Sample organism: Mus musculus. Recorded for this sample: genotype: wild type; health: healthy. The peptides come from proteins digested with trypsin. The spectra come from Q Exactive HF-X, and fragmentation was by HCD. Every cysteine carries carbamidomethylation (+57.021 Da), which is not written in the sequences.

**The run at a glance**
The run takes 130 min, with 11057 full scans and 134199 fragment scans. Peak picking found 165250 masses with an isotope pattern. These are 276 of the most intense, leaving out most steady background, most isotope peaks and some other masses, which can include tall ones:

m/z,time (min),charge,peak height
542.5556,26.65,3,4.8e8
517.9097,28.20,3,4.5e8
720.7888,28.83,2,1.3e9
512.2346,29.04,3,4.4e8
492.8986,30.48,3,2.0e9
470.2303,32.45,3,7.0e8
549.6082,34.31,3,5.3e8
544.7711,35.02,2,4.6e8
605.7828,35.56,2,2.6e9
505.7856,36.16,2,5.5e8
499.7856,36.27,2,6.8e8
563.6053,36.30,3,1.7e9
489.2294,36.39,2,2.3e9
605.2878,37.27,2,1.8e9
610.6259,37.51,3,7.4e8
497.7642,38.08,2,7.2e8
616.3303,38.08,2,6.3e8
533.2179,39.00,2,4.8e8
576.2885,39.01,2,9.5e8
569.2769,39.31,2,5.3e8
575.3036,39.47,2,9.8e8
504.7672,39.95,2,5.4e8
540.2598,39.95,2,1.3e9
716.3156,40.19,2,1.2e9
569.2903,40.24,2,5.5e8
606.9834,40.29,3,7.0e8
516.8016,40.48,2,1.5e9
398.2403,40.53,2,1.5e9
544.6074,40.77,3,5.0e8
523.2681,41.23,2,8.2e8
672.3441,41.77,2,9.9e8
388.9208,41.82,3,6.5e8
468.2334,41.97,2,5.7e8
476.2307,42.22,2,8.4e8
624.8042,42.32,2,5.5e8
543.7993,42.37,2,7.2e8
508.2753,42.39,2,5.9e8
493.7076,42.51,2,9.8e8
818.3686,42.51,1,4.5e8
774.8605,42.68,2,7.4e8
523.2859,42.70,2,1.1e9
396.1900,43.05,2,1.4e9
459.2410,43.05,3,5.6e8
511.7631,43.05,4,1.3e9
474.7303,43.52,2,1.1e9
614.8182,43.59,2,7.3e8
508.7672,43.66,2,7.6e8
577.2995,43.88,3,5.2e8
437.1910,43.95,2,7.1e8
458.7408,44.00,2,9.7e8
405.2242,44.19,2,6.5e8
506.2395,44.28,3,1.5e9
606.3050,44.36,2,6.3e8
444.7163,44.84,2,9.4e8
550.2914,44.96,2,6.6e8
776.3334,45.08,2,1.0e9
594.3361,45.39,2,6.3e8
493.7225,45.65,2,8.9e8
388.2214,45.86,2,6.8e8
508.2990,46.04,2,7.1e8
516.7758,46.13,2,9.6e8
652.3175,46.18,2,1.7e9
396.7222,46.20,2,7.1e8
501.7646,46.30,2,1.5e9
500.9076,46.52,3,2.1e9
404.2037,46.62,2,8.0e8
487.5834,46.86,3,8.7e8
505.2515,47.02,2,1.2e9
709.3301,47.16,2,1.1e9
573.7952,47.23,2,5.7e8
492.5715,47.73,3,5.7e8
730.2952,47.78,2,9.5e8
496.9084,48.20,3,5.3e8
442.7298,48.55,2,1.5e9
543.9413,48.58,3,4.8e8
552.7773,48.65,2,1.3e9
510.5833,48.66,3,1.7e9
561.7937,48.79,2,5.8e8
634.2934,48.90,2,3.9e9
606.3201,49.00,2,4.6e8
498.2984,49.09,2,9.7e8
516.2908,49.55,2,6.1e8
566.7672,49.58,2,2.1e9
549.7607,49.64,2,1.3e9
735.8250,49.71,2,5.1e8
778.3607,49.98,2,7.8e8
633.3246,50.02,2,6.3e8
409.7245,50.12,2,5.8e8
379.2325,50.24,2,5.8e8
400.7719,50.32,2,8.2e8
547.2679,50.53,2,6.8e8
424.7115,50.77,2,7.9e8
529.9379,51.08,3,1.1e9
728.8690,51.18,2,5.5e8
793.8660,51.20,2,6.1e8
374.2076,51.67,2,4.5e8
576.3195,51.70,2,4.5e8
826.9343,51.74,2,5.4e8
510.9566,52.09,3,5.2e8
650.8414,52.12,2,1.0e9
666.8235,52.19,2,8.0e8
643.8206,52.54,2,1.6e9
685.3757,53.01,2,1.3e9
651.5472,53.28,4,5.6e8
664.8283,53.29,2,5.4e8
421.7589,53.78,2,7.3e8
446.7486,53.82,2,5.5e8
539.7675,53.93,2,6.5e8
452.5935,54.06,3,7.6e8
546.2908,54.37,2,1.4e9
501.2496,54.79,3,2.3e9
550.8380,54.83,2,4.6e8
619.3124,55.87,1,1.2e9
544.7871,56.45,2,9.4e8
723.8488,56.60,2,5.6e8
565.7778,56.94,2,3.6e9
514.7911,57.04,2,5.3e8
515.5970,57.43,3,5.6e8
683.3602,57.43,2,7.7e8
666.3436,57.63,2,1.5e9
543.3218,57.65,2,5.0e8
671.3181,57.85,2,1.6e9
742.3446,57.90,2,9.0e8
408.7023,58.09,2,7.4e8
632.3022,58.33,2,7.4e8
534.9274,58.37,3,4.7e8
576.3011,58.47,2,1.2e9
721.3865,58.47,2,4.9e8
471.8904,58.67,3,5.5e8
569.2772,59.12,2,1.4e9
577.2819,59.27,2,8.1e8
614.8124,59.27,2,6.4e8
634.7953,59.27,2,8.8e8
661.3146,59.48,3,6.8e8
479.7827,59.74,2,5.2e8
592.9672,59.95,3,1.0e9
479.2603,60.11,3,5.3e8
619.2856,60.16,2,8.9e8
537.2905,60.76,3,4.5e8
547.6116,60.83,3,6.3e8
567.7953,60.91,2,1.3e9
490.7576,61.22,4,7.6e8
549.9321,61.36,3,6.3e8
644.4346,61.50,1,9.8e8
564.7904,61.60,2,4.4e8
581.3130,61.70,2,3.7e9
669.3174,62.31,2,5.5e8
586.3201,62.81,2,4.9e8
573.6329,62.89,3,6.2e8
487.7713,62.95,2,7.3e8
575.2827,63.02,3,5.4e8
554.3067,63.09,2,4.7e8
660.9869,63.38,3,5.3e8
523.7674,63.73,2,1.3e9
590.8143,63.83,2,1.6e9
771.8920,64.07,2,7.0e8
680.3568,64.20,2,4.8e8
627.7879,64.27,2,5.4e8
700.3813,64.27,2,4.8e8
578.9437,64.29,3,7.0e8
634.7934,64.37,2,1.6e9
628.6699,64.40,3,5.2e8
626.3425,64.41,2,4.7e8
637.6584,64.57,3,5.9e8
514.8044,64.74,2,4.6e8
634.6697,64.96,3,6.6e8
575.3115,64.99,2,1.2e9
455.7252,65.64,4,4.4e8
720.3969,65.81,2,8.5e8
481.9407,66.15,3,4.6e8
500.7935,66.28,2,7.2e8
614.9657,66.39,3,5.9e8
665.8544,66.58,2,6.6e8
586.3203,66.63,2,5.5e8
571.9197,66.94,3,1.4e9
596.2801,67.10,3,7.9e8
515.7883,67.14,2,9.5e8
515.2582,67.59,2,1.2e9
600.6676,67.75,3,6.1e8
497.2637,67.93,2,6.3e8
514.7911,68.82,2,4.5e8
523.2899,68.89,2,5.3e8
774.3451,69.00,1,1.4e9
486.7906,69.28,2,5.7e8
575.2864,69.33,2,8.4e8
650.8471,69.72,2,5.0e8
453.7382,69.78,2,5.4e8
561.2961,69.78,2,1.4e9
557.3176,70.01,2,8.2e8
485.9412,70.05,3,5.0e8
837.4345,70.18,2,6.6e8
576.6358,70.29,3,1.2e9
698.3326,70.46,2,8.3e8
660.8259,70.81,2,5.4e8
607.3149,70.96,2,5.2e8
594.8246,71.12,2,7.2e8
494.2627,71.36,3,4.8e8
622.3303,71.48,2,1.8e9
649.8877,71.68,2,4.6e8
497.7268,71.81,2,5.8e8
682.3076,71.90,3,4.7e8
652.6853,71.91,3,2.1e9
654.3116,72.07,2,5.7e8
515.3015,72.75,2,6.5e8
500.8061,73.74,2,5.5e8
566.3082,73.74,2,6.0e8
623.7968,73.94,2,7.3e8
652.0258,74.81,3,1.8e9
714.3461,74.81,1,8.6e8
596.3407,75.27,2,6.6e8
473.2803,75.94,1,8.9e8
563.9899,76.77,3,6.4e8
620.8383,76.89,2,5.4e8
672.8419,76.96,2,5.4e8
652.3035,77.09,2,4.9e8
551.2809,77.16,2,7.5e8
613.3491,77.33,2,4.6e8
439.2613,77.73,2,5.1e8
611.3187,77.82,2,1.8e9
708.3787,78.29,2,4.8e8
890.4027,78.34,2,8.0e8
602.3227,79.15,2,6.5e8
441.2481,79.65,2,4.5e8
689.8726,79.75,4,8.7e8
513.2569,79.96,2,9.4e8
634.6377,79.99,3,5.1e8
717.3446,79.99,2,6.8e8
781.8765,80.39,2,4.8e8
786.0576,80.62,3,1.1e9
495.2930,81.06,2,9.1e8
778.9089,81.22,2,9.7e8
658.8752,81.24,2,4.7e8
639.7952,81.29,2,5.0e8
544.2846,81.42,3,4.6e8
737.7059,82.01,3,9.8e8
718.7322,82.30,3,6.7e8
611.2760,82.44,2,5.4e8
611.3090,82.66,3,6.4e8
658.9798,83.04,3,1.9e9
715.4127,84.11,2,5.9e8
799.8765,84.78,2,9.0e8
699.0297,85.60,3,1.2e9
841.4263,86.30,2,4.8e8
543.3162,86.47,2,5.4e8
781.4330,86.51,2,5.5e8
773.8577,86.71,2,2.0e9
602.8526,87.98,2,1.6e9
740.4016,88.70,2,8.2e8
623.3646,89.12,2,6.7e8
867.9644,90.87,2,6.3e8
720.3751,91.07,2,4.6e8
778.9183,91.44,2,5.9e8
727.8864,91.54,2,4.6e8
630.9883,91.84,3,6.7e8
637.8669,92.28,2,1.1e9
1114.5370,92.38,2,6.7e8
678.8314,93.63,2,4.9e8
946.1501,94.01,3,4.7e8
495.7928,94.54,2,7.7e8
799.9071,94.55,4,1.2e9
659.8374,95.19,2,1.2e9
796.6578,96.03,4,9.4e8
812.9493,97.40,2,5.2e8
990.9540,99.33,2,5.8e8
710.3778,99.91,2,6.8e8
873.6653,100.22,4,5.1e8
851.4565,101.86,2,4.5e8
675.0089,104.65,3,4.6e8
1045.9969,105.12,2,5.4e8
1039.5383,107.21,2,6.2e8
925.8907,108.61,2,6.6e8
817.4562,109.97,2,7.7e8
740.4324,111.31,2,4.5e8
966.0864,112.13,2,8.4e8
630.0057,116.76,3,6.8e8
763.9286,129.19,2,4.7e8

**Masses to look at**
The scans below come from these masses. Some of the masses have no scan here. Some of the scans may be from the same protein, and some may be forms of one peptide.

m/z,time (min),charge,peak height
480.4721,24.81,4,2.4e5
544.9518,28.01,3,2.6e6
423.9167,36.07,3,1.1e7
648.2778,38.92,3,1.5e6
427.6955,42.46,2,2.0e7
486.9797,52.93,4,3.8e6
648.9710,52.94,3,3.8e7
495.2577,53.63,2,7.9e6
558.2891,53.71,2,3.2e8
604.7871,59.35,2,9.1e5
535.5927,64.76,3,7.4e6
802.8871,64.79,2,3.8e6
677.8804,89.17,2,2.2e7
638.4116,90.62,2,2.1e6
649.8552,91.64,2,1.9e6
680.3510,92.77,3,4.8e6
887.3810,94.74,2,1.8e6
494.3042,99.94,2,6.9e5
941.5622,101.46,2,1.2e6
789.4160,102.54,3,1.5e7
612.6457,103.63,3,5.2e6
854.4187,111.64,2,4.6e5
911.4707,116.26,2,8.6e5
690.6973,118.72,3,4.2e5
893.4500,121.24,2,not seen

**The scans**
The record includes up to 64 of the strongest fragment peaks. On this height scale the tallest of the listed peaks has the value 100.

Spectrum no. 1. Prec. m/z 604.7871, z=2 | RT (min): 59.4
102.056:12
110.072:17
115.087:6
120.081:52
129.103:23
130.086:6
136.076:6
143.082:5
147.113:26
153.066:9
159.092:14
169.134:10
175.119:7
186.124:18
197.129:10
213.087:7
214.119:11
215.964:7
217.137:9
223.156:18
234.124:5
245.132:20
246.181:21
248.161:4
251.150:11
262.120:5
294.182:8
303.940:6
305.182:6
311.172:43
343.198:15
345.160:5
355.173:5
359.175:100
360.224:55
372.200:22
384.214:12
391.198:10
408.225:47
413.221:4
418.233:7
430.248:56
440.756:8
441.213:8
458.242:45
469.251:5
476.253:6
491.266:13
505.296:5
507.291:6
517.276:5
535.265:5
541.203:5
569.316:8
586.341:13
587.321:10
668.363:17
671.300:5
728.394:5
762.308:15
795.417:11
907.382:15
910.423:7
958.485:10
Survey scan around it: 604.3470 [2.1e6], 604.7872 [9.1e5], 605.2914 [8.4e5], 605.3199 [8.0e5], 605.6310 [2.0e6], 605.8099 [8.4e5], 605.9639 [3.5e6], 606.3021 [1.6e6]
Peptide: ED[Dehydrated]AGWYTVSAK [long shot]; or E[Dehydrated]DAGWYTVSAK [long shot]
The doubt is over which residue is modified.
Marked peaks (first sequence):
- 102.056: a1
- 129.103: y1-H2O
- 130.086: y1-NH3
- 136.076: immonium Y
- 147.113: y1
- 159.092: immonium W
- 305.182: y3
- 505.296: y5
- 541.203: b5
- 668.363: y6

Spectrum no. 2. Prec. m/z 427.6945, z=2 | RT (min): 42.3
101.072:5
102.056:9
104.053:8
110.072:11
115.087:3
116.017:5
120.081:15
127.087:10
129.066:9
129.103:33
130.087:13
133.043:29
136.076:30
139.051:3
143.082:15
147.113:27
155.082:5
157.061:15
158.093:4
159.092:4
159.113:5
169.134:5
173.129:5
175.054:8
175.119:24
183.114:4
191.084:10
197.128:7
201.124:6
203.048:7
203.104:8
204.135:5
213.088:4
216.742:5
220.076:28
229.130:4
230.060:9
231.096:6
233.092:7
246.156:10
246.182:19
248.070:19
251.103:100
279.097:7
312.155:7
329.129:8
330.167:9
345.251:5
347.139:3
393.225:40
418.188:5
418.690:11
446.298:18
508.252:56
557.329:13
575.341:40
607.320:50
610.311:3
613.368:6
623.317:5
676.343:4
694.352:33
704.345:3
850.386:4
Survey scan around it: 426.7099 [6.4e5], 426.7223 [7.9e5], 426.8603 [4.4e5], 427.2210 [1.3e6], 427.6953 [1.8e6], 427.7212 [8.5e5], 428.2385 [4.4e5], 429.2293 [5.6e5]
Peptide: CSVDFAR [near certain]
Marked peaks:
- 120.081: immonium F
- 133.043: a1
- 158.093: y1-NH3
- 175.119: y1
- 220.076: a2
- 229.130: y2-NH3
- 230.060: b2-H2O
- 246.156: y2
- 248.070: b2
- 329.129: b3-H2O
- 347.139: b3
- 393.225: y3
- 418.690: prec-H2O++
- 508.252: y4
- 607.320: y5
- 676.343: y6-H2O
- 694.352: y6

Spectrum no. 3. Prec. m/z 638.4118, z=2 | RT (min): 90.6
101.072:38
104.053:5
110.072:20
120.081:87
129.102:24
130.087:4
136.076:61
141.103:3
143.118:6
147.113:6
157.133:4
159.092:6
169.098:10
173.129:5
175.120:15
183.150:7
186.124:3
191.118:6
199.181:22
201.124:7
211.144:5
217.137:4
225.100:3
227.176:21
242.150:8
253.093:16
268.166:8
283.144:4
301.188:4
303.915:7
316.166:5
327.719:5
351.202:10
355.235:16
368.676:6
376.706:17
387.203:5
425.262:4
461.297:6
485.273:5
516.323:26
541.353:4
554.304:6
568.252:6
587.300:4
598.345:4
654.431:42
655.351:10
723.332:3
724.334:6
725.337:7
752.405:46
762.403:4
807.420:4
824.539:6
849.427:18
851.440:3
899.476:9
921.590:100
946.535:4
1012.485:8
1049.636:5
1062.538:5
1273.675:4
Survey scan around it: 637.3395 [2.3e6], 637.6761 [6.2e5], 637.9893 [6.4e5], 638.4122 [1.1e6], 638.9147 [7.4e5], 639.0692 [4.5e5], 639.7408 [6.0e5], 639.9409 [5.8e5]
Peptide: ILQPAVPVAVLR [very likely]
Marked peaks:
- 101.072: immonium Q
- 175.120: y1
- 199.181: a2
- 227.176: b2
- 268.166: int PAV
- 327.719: y6++
- 355.235: b3
- 461.297: y9++
- 654.431: y6
- 824.539: y8
- 921.590: y9

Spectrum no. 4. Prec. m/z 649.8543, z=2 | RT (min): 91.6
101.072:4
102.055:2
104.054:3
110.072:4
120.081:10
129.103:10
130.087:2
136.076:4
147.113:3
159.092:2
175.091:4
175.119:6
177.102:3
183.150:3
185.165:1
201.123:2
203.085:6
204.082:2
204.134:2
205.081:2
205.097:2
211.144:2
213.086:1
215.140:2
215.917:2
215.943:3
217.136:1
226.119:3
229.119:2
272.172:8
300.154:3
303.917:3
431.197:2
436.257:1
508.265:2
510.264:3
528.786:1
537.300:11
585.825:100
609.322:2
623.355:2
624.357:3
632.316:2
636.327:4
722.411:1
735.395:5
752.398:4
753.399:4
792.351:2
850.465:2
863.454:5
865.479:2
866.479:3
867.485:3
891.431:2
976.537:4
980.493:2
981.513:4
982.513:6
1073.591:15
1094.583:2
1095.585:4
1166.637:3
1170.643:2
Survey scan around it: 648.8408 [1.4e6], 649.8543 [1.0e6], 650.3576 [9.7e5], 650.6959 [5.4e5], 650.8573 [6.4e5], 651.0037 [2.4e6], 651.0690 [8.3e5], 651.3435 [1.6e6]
Peptide: GAPPLQVQWFR [near certain]
Marked peaks:
- 101.072: a2
- 120.081: immonium F
- 159.092: immonium W
- 175.119: y1
- 183.150: int PL-CO
- 211.144: int PL
- 226.119: b3
- 436.257: b5
- 508.265: y3
- 528.786: y8-NH3++
- 537.300: y8++
- 585.825: y9++
- 636.327: y4
- 735.395: y5
- 863.454: y6
- 976.537: y7
- 1073.591: y8
- 1170.643: y9
Probable co-eluting peptide: MALDIEIATYR/2 at m/z 648.34, with b2 203.085, b4 431.197, y4 510.264, y5 623.355, y6 752.398, y7 865.479

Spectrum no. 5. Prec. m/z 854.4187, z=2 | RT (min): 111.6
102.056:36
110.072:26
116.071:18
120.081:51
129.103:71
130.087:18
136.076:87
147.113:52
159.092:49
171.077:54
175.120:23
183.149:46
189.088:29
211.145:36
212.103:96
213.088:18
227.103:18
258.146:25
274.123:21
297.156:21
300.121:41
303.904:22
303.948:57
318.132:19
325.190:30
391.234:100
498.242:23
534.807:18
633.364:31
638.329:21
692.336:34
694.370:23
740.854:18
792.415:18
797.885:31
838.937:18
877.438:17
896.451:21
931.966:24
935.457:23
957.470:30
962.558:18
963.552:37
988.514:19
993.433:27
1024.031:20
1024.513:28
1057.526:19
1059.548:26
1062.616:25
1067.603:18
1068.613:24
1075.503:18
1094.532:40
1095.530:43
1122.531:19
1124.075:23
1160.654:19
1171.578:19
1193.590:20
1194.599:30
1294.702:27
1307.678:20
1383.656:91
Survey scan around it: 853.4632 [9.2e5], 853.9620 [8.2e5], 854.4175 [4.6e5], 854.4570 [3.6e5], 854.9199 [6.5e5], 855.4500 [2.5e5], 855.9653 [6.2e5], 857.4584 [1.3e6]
Peptide: IPNPDFFEDLEPFK [near certain]
Marked peaks:
- 102.056: immonium E
- 120.081: immonium F
- 129.103: y1-H2O
- 130.087: y1-NH3
- 147.113: y1
- 183.149: a2
- 211.145: b2
- 325.190: b3
- 391.234: y3
- 633.364: y5
- 692.336: y11++
- 797.885: y13++
- 877.438: y7
- 1024.513: y8
- 1171.578: y9
- 1383.656: y11

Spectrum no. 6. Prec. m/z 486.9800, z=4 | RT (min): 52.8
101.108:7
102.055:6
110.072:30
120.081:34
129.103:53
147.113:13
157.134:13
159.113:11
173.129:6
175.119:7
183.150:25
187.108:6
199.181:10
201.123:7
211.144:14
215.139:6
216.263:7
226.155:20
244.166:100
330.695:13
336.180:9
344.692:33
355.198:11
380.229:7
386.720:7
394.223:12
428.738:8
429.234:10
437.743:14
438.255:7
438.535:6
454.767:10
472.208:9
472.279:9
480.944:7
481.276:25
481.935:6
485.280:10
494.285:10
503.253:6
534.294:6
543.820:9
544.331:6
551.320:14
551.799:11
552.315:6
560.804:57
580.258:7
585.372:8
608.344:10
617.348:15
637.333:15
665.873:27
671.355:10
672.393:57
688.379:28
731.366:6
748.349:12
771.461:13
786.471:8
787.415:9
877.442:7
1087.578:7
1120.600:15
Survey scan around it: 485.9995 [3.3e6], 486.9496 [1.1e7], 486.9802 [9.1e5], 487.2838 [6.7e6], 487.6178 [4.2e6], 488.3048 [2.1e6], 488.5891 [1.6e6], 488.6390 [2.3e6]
Peptide: QHPYLFSQCQAIHCR [toss-up]
Marked peaks:
- 110.072: immonium H
- 120.081: immonium F
- 175.119: y1
- 472.208: y3
- 580.258: y9++
Probable co-eluting peptide: KPLPDHVSIVEPK/3 at m/z 486.95, with y1 147.113, b2 226.155, y2 244.166, y4 472.279, b5 551.320, y6 672.393, b6 688.379, y7 771.461, y10 1120.600

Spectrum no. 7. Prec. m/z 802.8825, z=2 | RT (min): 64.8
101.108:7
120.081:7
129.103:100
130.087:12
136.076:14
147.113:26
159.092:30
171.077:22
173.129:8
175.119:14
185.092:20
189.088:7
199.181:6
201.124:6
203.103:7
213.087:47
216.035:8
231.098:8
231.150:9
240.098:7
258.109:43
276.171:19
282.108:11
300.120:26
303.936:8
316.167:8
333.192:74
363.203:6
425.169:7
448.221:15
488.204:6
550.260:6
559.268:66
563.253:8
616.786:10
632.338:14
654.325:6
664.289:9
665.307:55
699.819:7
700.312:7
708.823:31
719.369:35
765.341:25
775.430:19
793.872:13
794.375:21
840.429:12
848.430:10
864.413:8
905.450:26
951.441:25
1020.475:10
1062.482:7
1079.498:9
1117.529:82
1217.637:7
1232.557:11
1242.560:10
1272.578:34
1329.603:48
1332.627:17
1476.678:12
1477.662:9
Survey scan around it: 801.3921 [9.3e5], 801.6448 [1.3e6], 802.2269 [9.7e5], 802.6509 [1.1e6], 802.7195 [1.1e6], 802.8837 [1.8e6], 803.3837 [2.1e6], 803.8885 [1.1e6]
Peptide: KFSYQSVTTDDWK [near certain]
Marked peaks:
- 101.108: a1
- 120.081: immonium F
- 129.103: y1-H2O
- 130.087: y1-NH3
- 136.076: immonium Y
- 147.113: y1
- 159.092: immonium W
- 173.129: int VT-CO
- 185.092: int TT-H2O
- 201.124: int VT
- 203.103: int TT
- 276.171: b2
- 316.167: y2-NH3
- 333.192: y2
- 363.203: b3
- 448.221: y3
- 563.253: y4
- 654.325: b5
- 664.289: y5
- 665.307: y11++
- 765.341: y6
- 793.872: prec-H2O++
- 794.375: prec-NH3++
- 840.429: b7
- 864.413: y7
- 951.441: y8
- 1062.482: y9-NH3
- 1079.498: y9
- 1242.560: y10
- 1272.578: b11
- 1329.603: y11
- 1476.678: y12
Probable co-eluting peptide: STSPDPDWSSQLER/2 at m/z 802.86, with y1 175.119, b2 189.088, y5 632.338, y6 719.369, y7 905.450, y8 1020.475, y9 1117.529, y10 1232.557

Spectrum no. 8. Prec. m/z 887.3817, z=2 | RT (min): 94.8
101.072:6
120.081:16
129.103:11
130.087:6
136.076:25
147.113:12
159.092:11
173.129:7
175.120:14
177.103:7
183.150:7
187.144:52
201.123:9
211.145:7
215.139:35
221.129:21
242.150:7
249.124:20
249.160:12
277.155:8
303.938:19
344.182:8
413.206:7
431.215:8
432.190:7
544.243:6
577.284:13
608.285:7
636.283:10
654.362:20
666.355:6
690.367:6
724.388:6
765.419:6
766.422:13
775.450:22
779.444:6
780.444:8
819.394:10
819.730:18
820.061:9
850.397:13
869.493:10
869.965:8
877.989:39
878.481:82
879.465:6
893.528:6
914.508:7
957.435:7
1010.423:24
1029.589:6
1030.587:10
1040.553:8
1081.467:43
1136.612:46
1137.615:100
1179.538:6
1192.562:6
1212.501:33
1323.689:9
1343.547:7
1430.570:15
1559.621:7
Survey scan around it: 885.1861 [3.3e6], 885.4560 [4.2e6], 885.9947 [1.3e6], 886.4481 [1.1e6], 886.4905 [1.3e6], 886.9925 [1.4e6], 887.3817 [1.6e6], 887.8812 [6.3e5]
Peptide: TLESMMACCLSDEVK [near certain]
Marked peaks:
- 129.103: y1-H2O
- 130.087: y1-NH3
- 147.113: y1
- 187.144: a2
- 215.139: b2
- 344.182: b3
- 413.206: b4-H2O
- 431.215: b4
- 544.243: b5-H2O
- 577.284: y5
- 690.367: y6
- 850.397: y7
- 1010.423: y8
- 1081.467: y9
- 1212.501: y10
- 1343.547: y11
- 1430.570: y12
- 1559.621: y13

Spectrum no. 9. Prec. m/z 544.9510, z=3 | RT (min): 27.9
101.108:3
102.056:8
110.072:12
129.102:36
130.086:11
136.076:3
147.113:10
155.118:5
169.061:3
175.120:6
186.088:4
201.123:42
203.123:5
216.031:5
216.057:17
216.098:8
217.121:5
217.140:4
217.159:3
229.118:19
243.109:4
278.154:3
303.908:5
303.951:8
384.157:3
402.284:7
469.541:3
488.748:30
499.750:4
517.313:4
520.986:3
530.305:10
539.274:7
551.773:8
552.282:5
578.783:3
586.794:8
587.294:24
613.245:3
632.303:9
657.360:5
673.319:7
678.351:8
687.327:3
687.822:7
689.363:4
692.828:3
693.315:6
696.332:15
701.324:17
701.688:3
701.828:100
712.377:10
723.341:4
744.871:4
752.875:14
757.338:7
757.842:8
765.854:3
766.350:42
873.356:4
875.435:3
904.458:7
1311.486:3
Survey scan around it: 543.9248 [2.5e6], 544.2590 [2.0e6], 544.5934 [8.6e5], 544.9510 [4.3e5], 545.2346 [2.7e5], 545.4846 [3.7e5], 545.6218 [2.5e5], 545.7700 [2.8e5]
Peptide: KLQGTEPRPSSSSMK [near certain]
Marked peaks:
- 101.108: a1
- 102.056: immonium E
- 129.102: y1-H2O
- 130.086: y1-NH3
- 147.113: y1
- 278.154: y2
- 488.748: y9++
- 539.274: prec-NH3+++
- 632.303: y12++
- 657.360: b6
- 678.351: b13++
- 687.327: y13-H2O++
- 687.822: y13-NH3++
- 696.332: y13++
- 723.341: y7
- 752.875: y14++

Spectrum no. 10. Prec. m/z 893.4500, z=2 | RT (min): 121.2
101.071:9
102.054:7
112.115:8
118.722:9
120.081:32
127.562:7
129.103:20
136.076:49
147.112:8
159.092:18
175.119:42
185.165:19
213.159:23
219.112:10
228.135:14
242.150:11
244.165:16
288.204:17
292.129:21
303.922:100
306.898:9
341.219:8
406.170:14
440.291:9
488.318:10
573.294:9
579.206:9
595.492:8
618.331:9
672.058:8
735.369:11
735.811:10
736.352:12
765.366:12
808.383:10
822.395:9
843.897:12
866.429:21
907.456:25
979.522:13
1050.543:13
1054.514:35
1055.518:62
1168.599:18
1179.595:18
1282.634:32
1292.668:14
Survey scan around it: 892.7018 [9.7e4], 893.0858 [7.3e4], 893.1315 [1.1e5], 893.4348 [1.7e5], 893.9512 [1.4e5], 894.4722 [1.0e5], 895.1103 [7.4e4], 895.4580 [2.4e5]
Peptide: LVYQNIFTAMQ[Deamidated]AMVR [long shot]; or LVYQN[Deamidated]IFTAMQAMVR [long shot]
The doubt is over which residue is modified.
Marked peaks (first sequence):
- 101.071: immonium Q
- 120.081: immonium F
- 136.076: immonium Y
- 175.119: y1
- 185.165: a2
- 213.159: b2
- 618.331: b5
- 736.352: y6
- 979.522: b8
- 1050.543: b9
- 1055.518: y9
- 1168.599: y10
- 1282.634: y11

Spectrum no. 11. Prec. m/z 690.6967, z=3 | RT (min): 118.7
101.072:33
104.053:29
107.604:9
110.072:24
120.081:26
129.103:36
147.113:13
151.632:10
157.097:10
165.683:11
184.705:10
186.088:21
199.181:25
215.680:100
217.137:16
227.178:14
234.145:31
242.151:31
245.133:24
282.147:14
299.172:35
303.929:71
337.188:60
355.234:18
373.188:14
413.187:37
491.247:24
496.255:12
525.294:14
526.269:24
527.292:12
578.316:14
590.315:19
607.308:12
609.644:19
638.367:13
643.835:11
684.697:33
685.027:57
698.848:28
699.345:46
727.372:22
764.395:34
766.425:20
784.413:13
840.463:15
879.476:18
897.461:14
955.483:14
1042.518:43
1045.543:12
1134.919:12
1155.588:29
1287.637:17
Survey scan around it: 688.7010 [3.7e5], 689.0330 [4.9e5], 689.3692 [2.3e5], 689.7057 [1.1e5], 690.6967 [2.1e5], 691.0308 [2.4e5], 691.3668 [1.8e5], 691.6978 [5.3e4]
Peptide: QGLMLLQMLSDLHVQESK [near certain]
Marked peaks:
- 101.072: a1
- 104.053: immonium M
- 110.072: immonium H
- 129.103: y1-H2O
- 147.113: y1
- 186.088: b2
- 199.181: int LL-CO
- 217.137: int LM-CO
- 227.178: int LL
- 234.145: y2
- 242.151: int LQ
- 245.133: int LM
- 282.147: b3-NH3
- 299.172: b3
- 355.234: int LLQ
- 373.188: int LQM
- 413.187: b4-NH3
- 491.247: y4
- 526.269: b5-NH3
- 590.315: y5
- 638.367: b6-H2O
- 684.697: prec-H2O+++
- 685.027: prec-NH3+++
- 698.848: y12-H2O++
- 699.345: y12-NH3++
- 727.372: y6
- 764.395: y13++
- 766.425: b7-H2O
- 840.463: y7
- 897.461: b8-H2O
- 955.483: y8
- 1042.518: y9

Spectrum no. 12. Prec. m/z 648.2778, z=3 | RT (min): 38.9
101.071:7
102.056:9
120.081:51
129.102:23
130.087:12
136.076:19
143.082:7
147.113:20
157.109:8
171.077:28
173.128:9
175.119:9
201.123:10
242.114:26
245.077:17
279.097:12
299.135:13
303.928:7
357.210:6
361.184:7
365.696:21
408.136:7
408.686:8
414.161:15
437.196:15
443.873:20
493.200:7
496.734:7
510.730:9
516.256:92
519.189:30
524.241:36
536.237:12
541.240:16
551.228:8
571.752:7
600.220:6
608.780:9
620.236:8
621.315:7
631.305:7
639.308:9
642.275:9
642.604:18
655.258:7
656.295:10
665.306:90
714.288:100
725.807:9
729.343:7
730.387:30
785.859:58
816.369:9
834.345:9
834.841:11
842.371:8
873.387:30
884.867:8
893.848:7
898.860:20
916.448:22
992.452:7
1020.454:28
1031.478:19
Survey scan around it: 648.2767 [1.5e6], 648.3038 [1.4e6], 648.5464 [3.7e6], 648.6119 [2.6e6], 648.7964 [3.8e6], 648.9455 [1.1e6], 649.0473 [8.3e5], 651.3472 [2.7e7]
Peptide: RPFDPNDRCYECGEK [very likely]
Marked peaks:
- 102.056: immonium E
- 120.081: immonium F
- 129.102: y1-H2O
- 130.087: y1-NH3
- 136.076: immonium Y
- 147.113: y1
- 493.200: y4
- 516.256: b4
- 551.228: y8++
- 600.220: y9-NH3++
- 642.275: prec-H2O+++
- 642.604: prec-NH3+++
- 714.288: y11++
- 725.807: b11++
- 834.345: b13++
- 834.841: b13++ isotope
- 842.371: b7
- 884.867: y14-H2O++
- 893.848: y14++
- 898.860: b14++

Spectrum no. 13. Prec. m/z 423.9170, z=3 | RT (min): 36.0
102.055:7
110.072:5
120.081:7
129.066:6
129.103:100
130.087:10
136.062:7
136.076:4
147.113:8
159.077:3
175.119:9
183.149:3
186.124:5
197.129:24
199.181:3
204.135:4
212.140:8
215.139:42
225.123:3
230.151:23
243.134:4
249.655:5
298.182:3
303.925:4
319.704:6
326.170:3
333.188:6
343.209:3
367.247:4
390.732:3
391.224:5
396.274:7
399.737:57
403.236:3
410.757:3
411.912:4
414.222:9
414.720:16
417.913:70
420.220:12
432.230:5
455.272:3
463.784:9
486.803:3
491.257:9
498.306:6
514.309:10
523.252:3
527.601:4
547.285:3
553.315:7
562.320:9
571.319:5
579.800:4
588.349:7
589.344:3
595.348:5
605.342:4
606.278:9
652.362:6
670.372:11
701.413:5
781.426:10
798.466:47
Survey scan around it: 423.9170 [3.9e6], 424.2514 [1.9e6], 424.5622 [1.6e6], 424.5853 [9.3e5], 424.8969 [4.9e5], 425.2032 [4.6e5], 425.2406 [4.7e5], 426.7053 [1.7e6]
Peptide: EITKPLRPMGK [near certain]
Marked peaks:
- 102.055: a1
- 129.103: y1-H2O
- 130.087: y1-NH3
- 147.113: y1
- 186.124: y2-H2O
- 204.135: y2
- 212.140: int TK-H2O
- 215.139: a2
- 225.123: b2-H2O
- 230.151: int TK
- 243.134: b2
- 326.170: b3-H2O
- 343.209: y9+++
- 367.247: int PLR
- 391.224: y7-NH3++
- 399.737: y7++
- 410.757: b7-H2O++
- 417.913: prec-H2O+++
- 432.230: y4
- 455.272: y8-NH3++
- 463.784: y8++
- 514.309: y9++
- 553.315: b10-H2O++
- 562.320: b10++
- 652.362: int PLRPMG
- 701.413: y6
- 798.466: y7
Probable co-eluting peptide: LLRDPADASGTR/3 at m/z 424.56, with y1 175.119, y3 333.188, y4 420.220, y5 491.257, b4 498.306, b7 781.426

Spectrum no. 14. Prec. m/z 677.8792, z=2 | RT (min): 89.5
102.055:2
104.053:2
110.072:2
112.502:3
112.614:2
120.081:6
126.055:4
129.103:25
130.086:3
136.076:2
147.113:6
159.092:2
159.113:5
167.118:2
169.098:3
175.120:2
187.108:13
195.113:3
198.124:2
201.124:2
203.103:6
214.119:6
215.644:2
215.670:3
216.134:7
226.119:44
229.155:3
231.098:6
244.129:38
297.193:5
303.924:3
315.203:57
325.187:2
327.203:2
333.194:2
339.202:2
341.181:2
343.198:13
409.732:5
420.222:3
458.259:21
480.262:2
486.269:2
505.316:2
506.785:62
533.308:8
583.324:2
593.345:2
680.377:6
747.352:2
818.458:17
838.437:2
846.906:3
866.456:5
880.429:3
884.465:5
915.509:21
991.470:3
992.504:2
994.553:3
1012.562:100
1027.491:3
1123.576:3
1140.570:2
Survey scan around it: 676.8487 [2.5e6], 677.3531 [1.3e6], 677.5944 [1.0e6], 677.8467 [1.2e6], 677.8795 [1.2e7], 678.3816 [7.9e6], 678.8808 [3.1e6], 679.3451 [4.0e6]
Peptide: VSGVPPPQIFWK [near certain]
Marked peaks:
- 120.081: immonium F
- 129.103: y1-H2O
- 130.086: y1-NH3
- 147.113: y1
- 159.092: immonium W
- 159.113: a2
- 167.118: int PP-CO
- 169.098: b2-H2O
- 187.108: b2
- 195.113: int PP
- 216.134: a3
- 226.119: b3-H2O
- 244.129: b3
- 315.203: a4
- 325.187: b4-H2O
- 333.194: y2
- 339.202: int PQI
- 341.181: int SGVP
- 343.198: b4
- 409.732: y6++
- 420.222: int PPPQ
- 458.259: y7++
- 480.262: y3
- 486.269: int PQIF
- 506.785: y8++
- 533.308: int PPPQI
- 583.324: int PPQIF
- 593.345: y4
- 680.377: int PPPQIF
- 818.458: y6
- 915.509: y7
- 1012.562: y8

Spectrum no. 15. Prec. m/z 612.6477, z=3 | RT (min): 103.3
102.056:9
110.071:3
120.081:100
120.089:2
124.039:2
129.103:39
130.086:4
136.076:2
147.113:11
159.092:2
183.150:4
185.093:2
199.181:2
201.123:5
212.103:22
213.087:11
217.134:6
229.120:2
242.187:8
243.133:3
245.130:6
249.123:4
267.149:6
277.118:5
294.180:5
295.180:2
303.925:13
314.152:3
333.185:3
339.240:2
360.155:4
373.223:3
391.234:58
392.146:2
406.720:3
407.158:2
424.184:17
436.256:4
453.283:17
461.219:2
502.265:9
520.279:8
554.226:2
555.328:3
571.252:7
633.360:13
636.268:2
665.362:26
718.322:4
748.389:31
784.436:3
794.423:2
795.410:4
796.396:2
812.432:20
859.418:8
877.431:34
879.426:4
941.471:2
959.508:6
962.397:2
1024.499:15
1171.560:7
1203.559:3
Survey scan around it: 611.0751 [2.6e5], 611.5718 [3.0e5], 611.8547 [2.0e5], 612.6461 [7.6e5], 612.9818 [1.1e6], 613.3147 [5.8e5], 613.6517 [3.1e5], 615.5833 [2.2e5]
Against scan 5, the neutral mass is about 128.10 Da heavier. Recurring here: scan 5's y1, y3, y5, y7, y8 and y9. Moved by the same mass: scan 5's b2 to 339.240 (b3 here), b3 to 453.283 (b4 here).
Peptide: KIPNPDFFEDLEPFK [near certain]
Marked peaks:
- 102.056: immonium E
- 120.081: immonium F
- 129.103: y1-H2O
- 130.086: y1-NH3
- 147.113: y1
- 185.093: int PD-CO
- 201.123: int DL-CO
- 212.103: int PN
- 213.087: int PD
- 217.134: int PF-CO
- 229.120: int DL
- 242.187: b2
- 243.133: int LE
- 245.130: int PF
- 249.123: int FE-CO
- 277.118: int FE
- 294.180: y2
- 333.185: b6++
- 339.240: b3
- 360.155: int PDF
- 373.223: y3-H2O
- 391.234: y3
- 392.146: int FED
- 406.720: b7++
- 424.184: int FFE
- 436.256: b4-NH3
- 453.283: b4
- 502.265: y4-H2O
- 520.279: y4
- 571.252: int PNPDF
- 633.360: y5
- 636.268: int PDFFE
- 665.362: b6
- 718.322: int PNPDFF
- 748.389: y6
- 784.436: a7
- 794.423: b7-H2O
- 795.410: b7-NH3
- 812.432: b7
- 859.418: y7-H2O
- 877.431: y7
- 959.508: b8
- 1024.499: y8
- 1171.560: y9
- 1203.559: b10

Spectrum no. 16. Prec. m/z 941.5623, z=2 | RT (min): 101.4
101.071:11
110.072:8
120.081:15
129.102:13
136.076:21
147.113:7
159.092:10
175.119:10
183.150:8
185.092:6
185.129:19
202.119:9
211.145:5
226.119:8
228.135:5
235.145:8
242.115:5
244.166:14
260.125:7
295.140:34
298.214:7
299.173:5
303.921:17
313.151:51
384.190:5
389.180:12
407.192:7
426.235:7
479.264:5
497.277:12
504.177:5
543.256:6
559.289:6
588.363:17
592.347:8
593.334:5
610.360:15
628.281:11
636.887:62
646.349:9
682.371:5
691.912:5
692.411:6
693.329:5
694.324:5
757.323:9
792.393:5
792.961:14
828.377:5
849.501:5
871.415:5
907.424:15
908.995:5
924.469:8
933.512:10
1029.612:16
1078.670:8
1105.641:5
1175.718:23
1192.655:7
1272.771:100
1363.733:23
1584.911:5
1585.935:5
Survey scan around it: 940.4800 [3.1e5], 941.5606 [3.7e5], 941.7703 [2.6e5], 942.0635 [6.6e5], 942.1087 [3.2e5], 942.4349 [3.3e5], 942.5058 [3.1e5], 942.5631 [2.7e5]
Peptide: ALLPSQPPPVAVNALGLPK [very likely]
Marked peaks:
- 101.071: immonium Q
- 129.102: y1-H2O
- 147.113: y1
- 185.129: b2
- 244.166: y2
- 295.140: int PSQ-H2O
- 298.214: b3
- 299.173: int NAL
- 313.151: int PSQ
- 426.235: int LPSQ
- 588.363: y12++
- 592.347: b6-H2O
- 593.334: b6-NH3
- 610.360: b6
- 636.887: y13++
- 692.411: y14-NH3++
- 792.961: y16++
- 849.501: y17++
- 1078.670: y11
- 1175.718: y12
- 1272.771: y13
- 1584.911: y16

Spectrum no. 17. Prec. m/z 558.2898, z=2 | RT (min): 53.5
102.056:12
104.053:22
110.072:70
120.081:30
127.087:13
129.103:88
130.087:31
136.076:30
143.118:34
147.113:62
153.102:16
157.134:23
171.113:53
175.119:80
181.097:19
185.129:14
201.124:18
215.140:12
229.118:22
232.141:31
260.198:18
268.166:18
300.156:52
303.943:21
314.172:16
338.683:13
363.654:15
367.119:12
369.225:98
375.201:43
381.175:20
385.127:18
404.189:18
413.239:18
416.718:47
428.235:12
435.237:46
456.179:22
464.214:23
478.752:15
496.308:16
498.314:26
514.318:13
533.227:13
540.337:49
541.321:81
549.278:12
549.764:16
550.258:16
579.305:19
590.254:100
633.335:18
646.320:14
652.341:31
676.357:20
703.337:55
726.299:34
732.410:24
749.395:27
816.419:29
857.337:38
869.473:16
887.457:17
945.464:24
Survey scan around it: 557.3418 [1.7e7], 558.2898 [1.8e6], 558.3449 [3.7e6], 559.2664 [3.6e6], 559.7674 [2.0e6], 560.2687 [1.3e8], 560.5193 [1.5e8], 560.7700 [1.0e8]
Peptide: VAELLGEGDGR [near certain]
Marked peaks:
- 102.056: immonium E
- 143.118: a2
- 153.102: b2-H2O
- 171.113: b2
- 175.119: y1
- 232.141: y2
- 300.156: b3
- 314.172: int AEL
- 404.189: y4
- 413.239: b4
- 533.227: y5
- 549.278: prec-H2O++
- 590.254: y6
- 703.337: y7
- 816.419: y8
- 945.464: y9

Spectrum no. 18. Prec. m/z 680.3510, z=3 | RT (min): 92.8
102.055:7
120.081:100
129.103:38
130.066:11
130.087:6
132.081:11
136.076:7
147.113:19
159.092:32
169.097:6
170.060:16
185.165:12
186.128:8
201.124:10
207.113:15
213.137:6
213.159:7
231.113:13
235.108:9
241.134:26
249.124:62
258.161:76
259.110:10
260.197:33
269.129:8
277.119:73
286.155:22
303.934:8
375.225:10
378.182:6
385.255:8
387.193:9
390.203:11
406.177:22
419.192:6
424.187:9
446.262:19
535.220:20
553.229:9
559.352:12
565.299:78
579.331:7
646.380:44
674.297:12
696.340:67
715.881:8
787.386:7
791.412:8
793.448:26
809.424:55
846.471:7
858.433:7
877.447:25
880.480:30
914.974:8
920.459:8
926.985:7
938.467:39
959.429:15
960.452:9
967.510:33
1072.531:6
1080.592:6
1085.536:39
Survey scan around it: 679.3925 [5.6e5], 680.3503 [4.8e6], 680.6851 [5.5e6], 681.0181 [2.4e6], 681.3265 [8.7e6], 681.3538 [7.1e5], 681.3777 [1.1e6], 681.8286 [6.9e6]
Peptide: WVTAKEEDLSSFSIADLK [near certain]
Marked peaks:
- 102.055: immonium E
- 120.081: immonium F
- 129.103: y1-H2O
- 130.087: y1-NH3
- 147.113: y1
- 159.092: immonium W
- 201.124: int VT
- 207.113: int SF-CO
- 235.108: int SF
- 258.161: a2
- 260.197: y2
- 286.155: b2
- 375.225: y3
- 446.262: y4
- 559.352: y5
- 646.380: y6
- 791.412: y14++
- 793.448: y7
- 877.447: y16++
- 880.480: y8
- 926.985: y17++
- 938.467: b17-NH3++
- 967.510: y9
- 1072.531: b9
- 1080.592: y10
Probable co-eluting peptide: EFFEIMPSYAK/2 at m/z 681.33, with b2 277.119, b3 424.187, b4 553.229, y5 565.299, y6 696.340, y7 809.424, y9 1085.536

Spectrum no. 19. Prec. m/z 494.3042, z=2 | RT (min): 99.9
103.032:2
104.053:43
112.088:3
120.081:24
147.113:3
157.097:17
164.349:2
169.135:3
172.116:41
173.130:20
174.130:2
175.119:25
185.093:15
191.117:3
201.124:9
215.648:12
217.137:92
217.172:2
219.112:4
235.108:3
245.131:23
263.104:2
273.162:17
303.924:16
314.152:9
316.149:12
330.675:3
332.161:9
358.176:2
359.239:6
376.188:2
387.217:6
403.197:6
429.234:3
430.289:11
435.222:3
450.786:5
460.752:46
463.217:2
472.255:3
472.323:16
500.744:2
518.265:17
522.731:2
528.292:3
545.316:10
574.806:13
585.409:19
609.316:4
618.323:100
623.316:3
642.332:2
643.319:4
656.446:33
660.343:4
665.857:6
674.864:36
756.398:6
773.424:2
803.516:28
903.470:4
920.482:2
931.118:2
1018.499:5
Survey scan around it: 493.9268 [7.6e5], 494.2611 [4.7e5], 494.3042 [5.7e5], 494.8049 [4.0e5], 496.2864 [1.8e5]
Peptide: SPFALLALR [near certain]
Marked peaks:
- 112.088: immonium R-NH3
- 120.081: immonium F
- 157.097: a2
- 175.119: y1
- 185.093: b2
- 314.152: b3-H2O
- 332.161: b3
- 359.239: y3
- 403.197: b4
- 450.786: y8++
- 472.323: y4
- 585.409: y5
- 656.446: y6
- 803.516: y7
Probable co-eluting peptide: MLSLDFLDDVRR/3 at m/z 493.93, with b2 245.131, y3 430.289, y4 545.316, y5 660.343, y6 773.424

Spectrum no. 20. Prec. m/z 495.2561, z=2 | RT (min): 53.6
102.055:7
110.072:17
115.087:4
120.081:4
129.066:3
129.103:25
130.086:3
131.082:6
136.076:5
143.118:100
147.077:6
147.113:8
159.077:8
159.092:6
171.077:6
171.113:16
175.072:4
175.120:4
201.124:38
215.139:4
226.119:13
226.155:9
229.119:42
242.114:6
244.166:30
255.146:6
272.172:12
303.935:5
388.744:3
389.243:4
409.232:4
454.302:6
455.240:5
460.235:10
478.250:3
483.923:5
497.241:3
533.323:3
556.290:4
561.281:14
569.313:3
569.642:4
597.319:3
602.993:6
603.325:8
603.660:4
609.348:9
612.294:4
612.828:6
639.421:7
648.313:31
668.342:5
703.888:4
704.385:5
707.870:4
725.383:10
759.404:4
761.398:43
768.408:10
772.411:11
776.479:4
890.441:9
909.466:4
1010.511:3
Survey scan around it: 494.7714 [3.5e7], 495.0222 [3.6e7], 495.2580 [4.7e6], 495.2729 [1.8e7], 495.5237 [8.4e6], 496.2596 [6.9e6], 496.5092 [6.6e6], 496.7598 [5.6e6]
Peptide: VELSTGMPR [very likely]
Marked peaks:
- 102.055: immonium E
- 175.120: y1
- 201.124: a2
- 229.119: b2
- 255.146: y2-NH3
- 272.172: y2
- 460.235: y4
- 561.281: y5
- 648.313: y6
- 761.398: y7
- 890.441: y8

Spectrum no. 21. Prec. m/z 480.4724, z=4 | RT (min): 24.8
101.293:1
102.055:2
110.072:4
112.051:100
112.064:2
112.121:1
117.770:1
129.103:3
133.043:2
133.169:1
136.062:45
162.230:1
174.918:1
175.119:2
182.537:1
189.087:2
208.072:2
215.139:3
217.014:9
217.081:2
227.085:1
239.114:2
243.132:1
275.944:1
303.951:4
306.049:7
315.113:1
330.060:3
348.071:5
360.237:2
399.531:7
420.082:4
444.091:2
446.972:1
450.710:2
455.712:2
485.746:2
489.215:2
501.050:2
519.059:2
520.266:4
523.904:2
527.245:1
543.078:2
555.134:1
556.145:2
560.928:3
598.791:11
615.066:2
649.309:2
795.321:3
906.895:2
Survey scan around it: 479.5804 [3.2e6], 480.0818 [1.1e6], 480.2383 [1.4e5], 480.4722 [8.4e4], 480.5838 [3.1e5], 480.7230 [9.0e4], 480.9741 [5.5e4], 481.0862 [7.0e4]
Peptide: THTGERPYPCAECGKR [very likely]
Marked peaks:
- 102.055: immonium E
- 110.072: immonium H
- 133.043: immonium C(cam)
- 175.119: y1
- 239.114: b2
- 360.237: y3
- 489.215: y8++
- 520.266: y4
- 527.245: y13+++
- 560.928: y14+++
- 649.309: y5

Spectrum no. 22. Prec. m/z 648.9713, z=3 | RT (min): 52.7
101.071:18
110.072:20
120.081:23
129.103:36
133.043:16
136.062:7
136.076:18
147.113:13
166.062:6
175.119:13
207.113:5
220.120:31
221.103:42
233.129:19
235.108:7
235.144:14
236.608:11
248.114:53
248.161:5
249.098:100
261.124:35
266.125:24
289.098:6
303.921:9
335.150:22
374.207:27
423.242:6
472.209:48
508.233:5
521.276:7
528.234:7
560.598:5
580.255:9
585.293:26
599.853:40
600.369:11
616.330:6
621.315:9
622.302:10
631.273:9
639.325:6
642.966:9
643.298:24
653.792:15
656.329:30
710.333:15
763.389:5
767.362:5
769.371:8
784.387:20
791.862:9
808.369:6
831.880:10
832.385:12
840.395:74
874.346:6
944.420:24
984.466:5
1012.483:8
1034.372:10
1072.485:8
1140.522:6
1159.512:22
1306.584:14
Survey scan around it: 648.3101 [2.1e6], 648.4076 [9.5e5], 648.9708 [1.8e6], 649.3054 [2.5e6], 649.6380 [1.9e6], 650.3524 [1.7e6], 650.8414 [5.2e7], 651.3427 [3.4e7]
Peptide: QHPYLFSQCQAIHCR [near certain]
Marked peaks:
- 101.071: a1
- 110.072: immonium H
- 120.081: immonium F
- 133.043: immonium C(cam)
- 136.076: immonium Y
- 175.119: y1
- 207.113: int FS-CO
- 233.129: int PY-CO
- 235.108: int FS
- 236.608: y3++
- 248.114: b2-H2O
- 249.098: b2-NH3
- 261.124: int PY
- 266.125: b2
- 289.098: int QC
- 335.150: y2
- 374.207: int PYL
- 472.209: y3
- 508.233: b4-H2O
- 521.276: int PYLF
- 528.234: y8-NH3++
- 560.598: y13+++
- 580.255: y9++
- 585.293: y4
- 621.315: b5-H2O
- 622.302: b5-NH3
- 639.325: b5
- 642.966: prec-H2O+++
- 643.298: prec-NH3+++
- 653.792: y10++
- 656.329: y5
- 710.333: y11++
- 767.362: y6-NH3
- 769.371: b6-NH3
- 784.387: y6
- 791.862: y12++
- 831.880: y13-NH3++
- 832.385: y13-NH3++ isotope
- 840.395: y13++
- 944.420: y7
- 984.466: b8-NH3
- 1072.485: y8
- 1159.512: y9
- 1306.584: y10

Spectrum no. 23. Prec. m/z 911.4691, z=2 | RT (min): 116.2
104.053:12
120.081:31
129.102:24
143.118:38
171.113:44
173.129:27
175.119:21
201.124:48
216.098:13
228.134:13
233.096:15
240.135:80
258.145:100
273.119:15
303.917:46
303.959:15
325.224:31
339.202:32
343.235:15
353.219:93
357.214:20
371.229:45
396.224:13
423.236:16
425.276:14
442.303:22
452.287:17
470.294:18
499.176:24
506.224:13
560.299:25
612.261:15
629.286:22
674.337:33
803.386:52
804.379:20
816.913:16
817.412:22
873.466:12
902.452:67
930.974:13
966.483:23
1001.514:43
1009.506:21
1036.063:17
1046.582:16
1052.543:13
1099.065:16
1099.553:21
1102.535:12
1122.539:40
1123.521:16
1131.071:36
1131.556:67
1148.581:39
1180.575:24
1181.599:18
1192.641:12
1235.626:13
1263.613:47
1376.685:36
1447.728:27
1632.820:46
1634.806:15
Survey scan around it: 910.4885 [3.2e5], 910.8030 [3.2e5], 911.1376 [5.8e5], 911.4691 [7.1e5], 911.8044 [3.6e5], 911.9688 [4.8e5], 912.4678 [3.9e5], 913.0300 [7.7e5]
Peptide: no reliable match

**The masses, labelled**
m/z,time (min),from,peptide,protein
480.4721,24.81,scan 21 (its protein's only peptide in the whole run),THTGERPYPCAECGKR,Znf467 (rests on one peptide)
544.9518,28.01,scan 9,KLQGTEPRPSSSSMK,Klc4
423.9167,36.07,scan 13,EITKPLRPMGK,Eif4g1
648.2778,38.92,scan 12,RPFDPNDRCYECGEK,Srsf7
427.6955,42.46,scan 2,CSVDFAR,Lta4h
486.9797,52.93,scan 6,QHPYLFSQCQAIHCR (uncertain),"Lta4h, if the peptide is right"
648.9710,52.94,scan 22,QHPYLFSQCQAIHCR,Lta4h
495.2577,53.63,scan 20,VELSTGMPR,Srsf7
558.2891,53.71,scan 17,VAELLGEGDGR,Klc4
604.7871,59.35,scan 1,ED[Dehydrated]AGWYTVSAK (only a guess),"Palld, if the peptide is right"
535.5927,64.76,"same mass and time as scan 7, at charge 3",KFSYQSVTTDDWK,Lta4h
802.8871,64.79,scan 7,KFSYQSVTTDDWK,Lta4h
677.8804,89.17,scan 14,VSGVPPPQIFWK,Palld
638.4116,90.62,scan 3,ILQPAVPVAVLR,Fbxl8
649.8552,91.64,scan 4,GAPPLQVQWFR,Palld
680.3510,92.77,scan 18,WVTAKEEDLSSFSIADLK,Lta4h
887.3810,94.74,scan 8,TLESMMACCLSDEVK,Gna11
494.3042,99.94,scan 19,SPFALLALR,Fbxl8
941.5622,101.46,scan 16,ALLPSQPPPVAVNALGLPK,Palld
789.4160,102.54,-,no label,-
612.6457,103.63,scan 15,KIPNPDFFEDLEPFK,Canx
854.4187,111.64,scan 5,IPNPDFFEDLEPFK,Canx
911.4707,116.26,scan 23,no label,-
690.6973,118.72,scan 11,QGLMLLQMLSDLHVQESK,Mmrn1
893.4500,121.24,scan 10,LVYQNIFTAMQ[Deamidated]AMVR (only a guess),"Gna11, if the peptide is right"

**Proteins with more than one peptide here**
- Scans 2, 7, 18 and 22: 4 peptides of Leukotriene A-4 hydrolase (Lta4h, P24527). These scans cover residues 26-32, 128-142, 414-426 and 476-493 of its 611 residues. Scan 6 may belong here too.
- Scans 3 and 19: 2 peptides of F-box/LRR-repeat protein 8 (Fbxl8, Q8CIG9). These scans cover residues 217-225 and 270-281 of its 374 residues.
- Scans 4, 14 and 16: 3 peptides of Palladin (Palld, Q9ET54). These scans cover residues 473-483, 864-882 and 1282-1293 of its 1408 residues. Scan 1 may belong here too.
- Scans 5 and 15: 2 peptides of Calnexin (Canx, P35564). These scans cover residues 402-416 of its 591 residues.
- Scans 9 and 17: 2 peptides of Kinesin light chain 4 (Klc4, Q9DBS5). These scans cover residues 506-516 and 572-586 of its 619 residues.
- Scans 12 and 20: 2 peptides of Serine/arginine-rich splicing factor 7 (Srsf7, Q8BL97). These scans cover residues 108-116 and 127-141 of its 267 residues.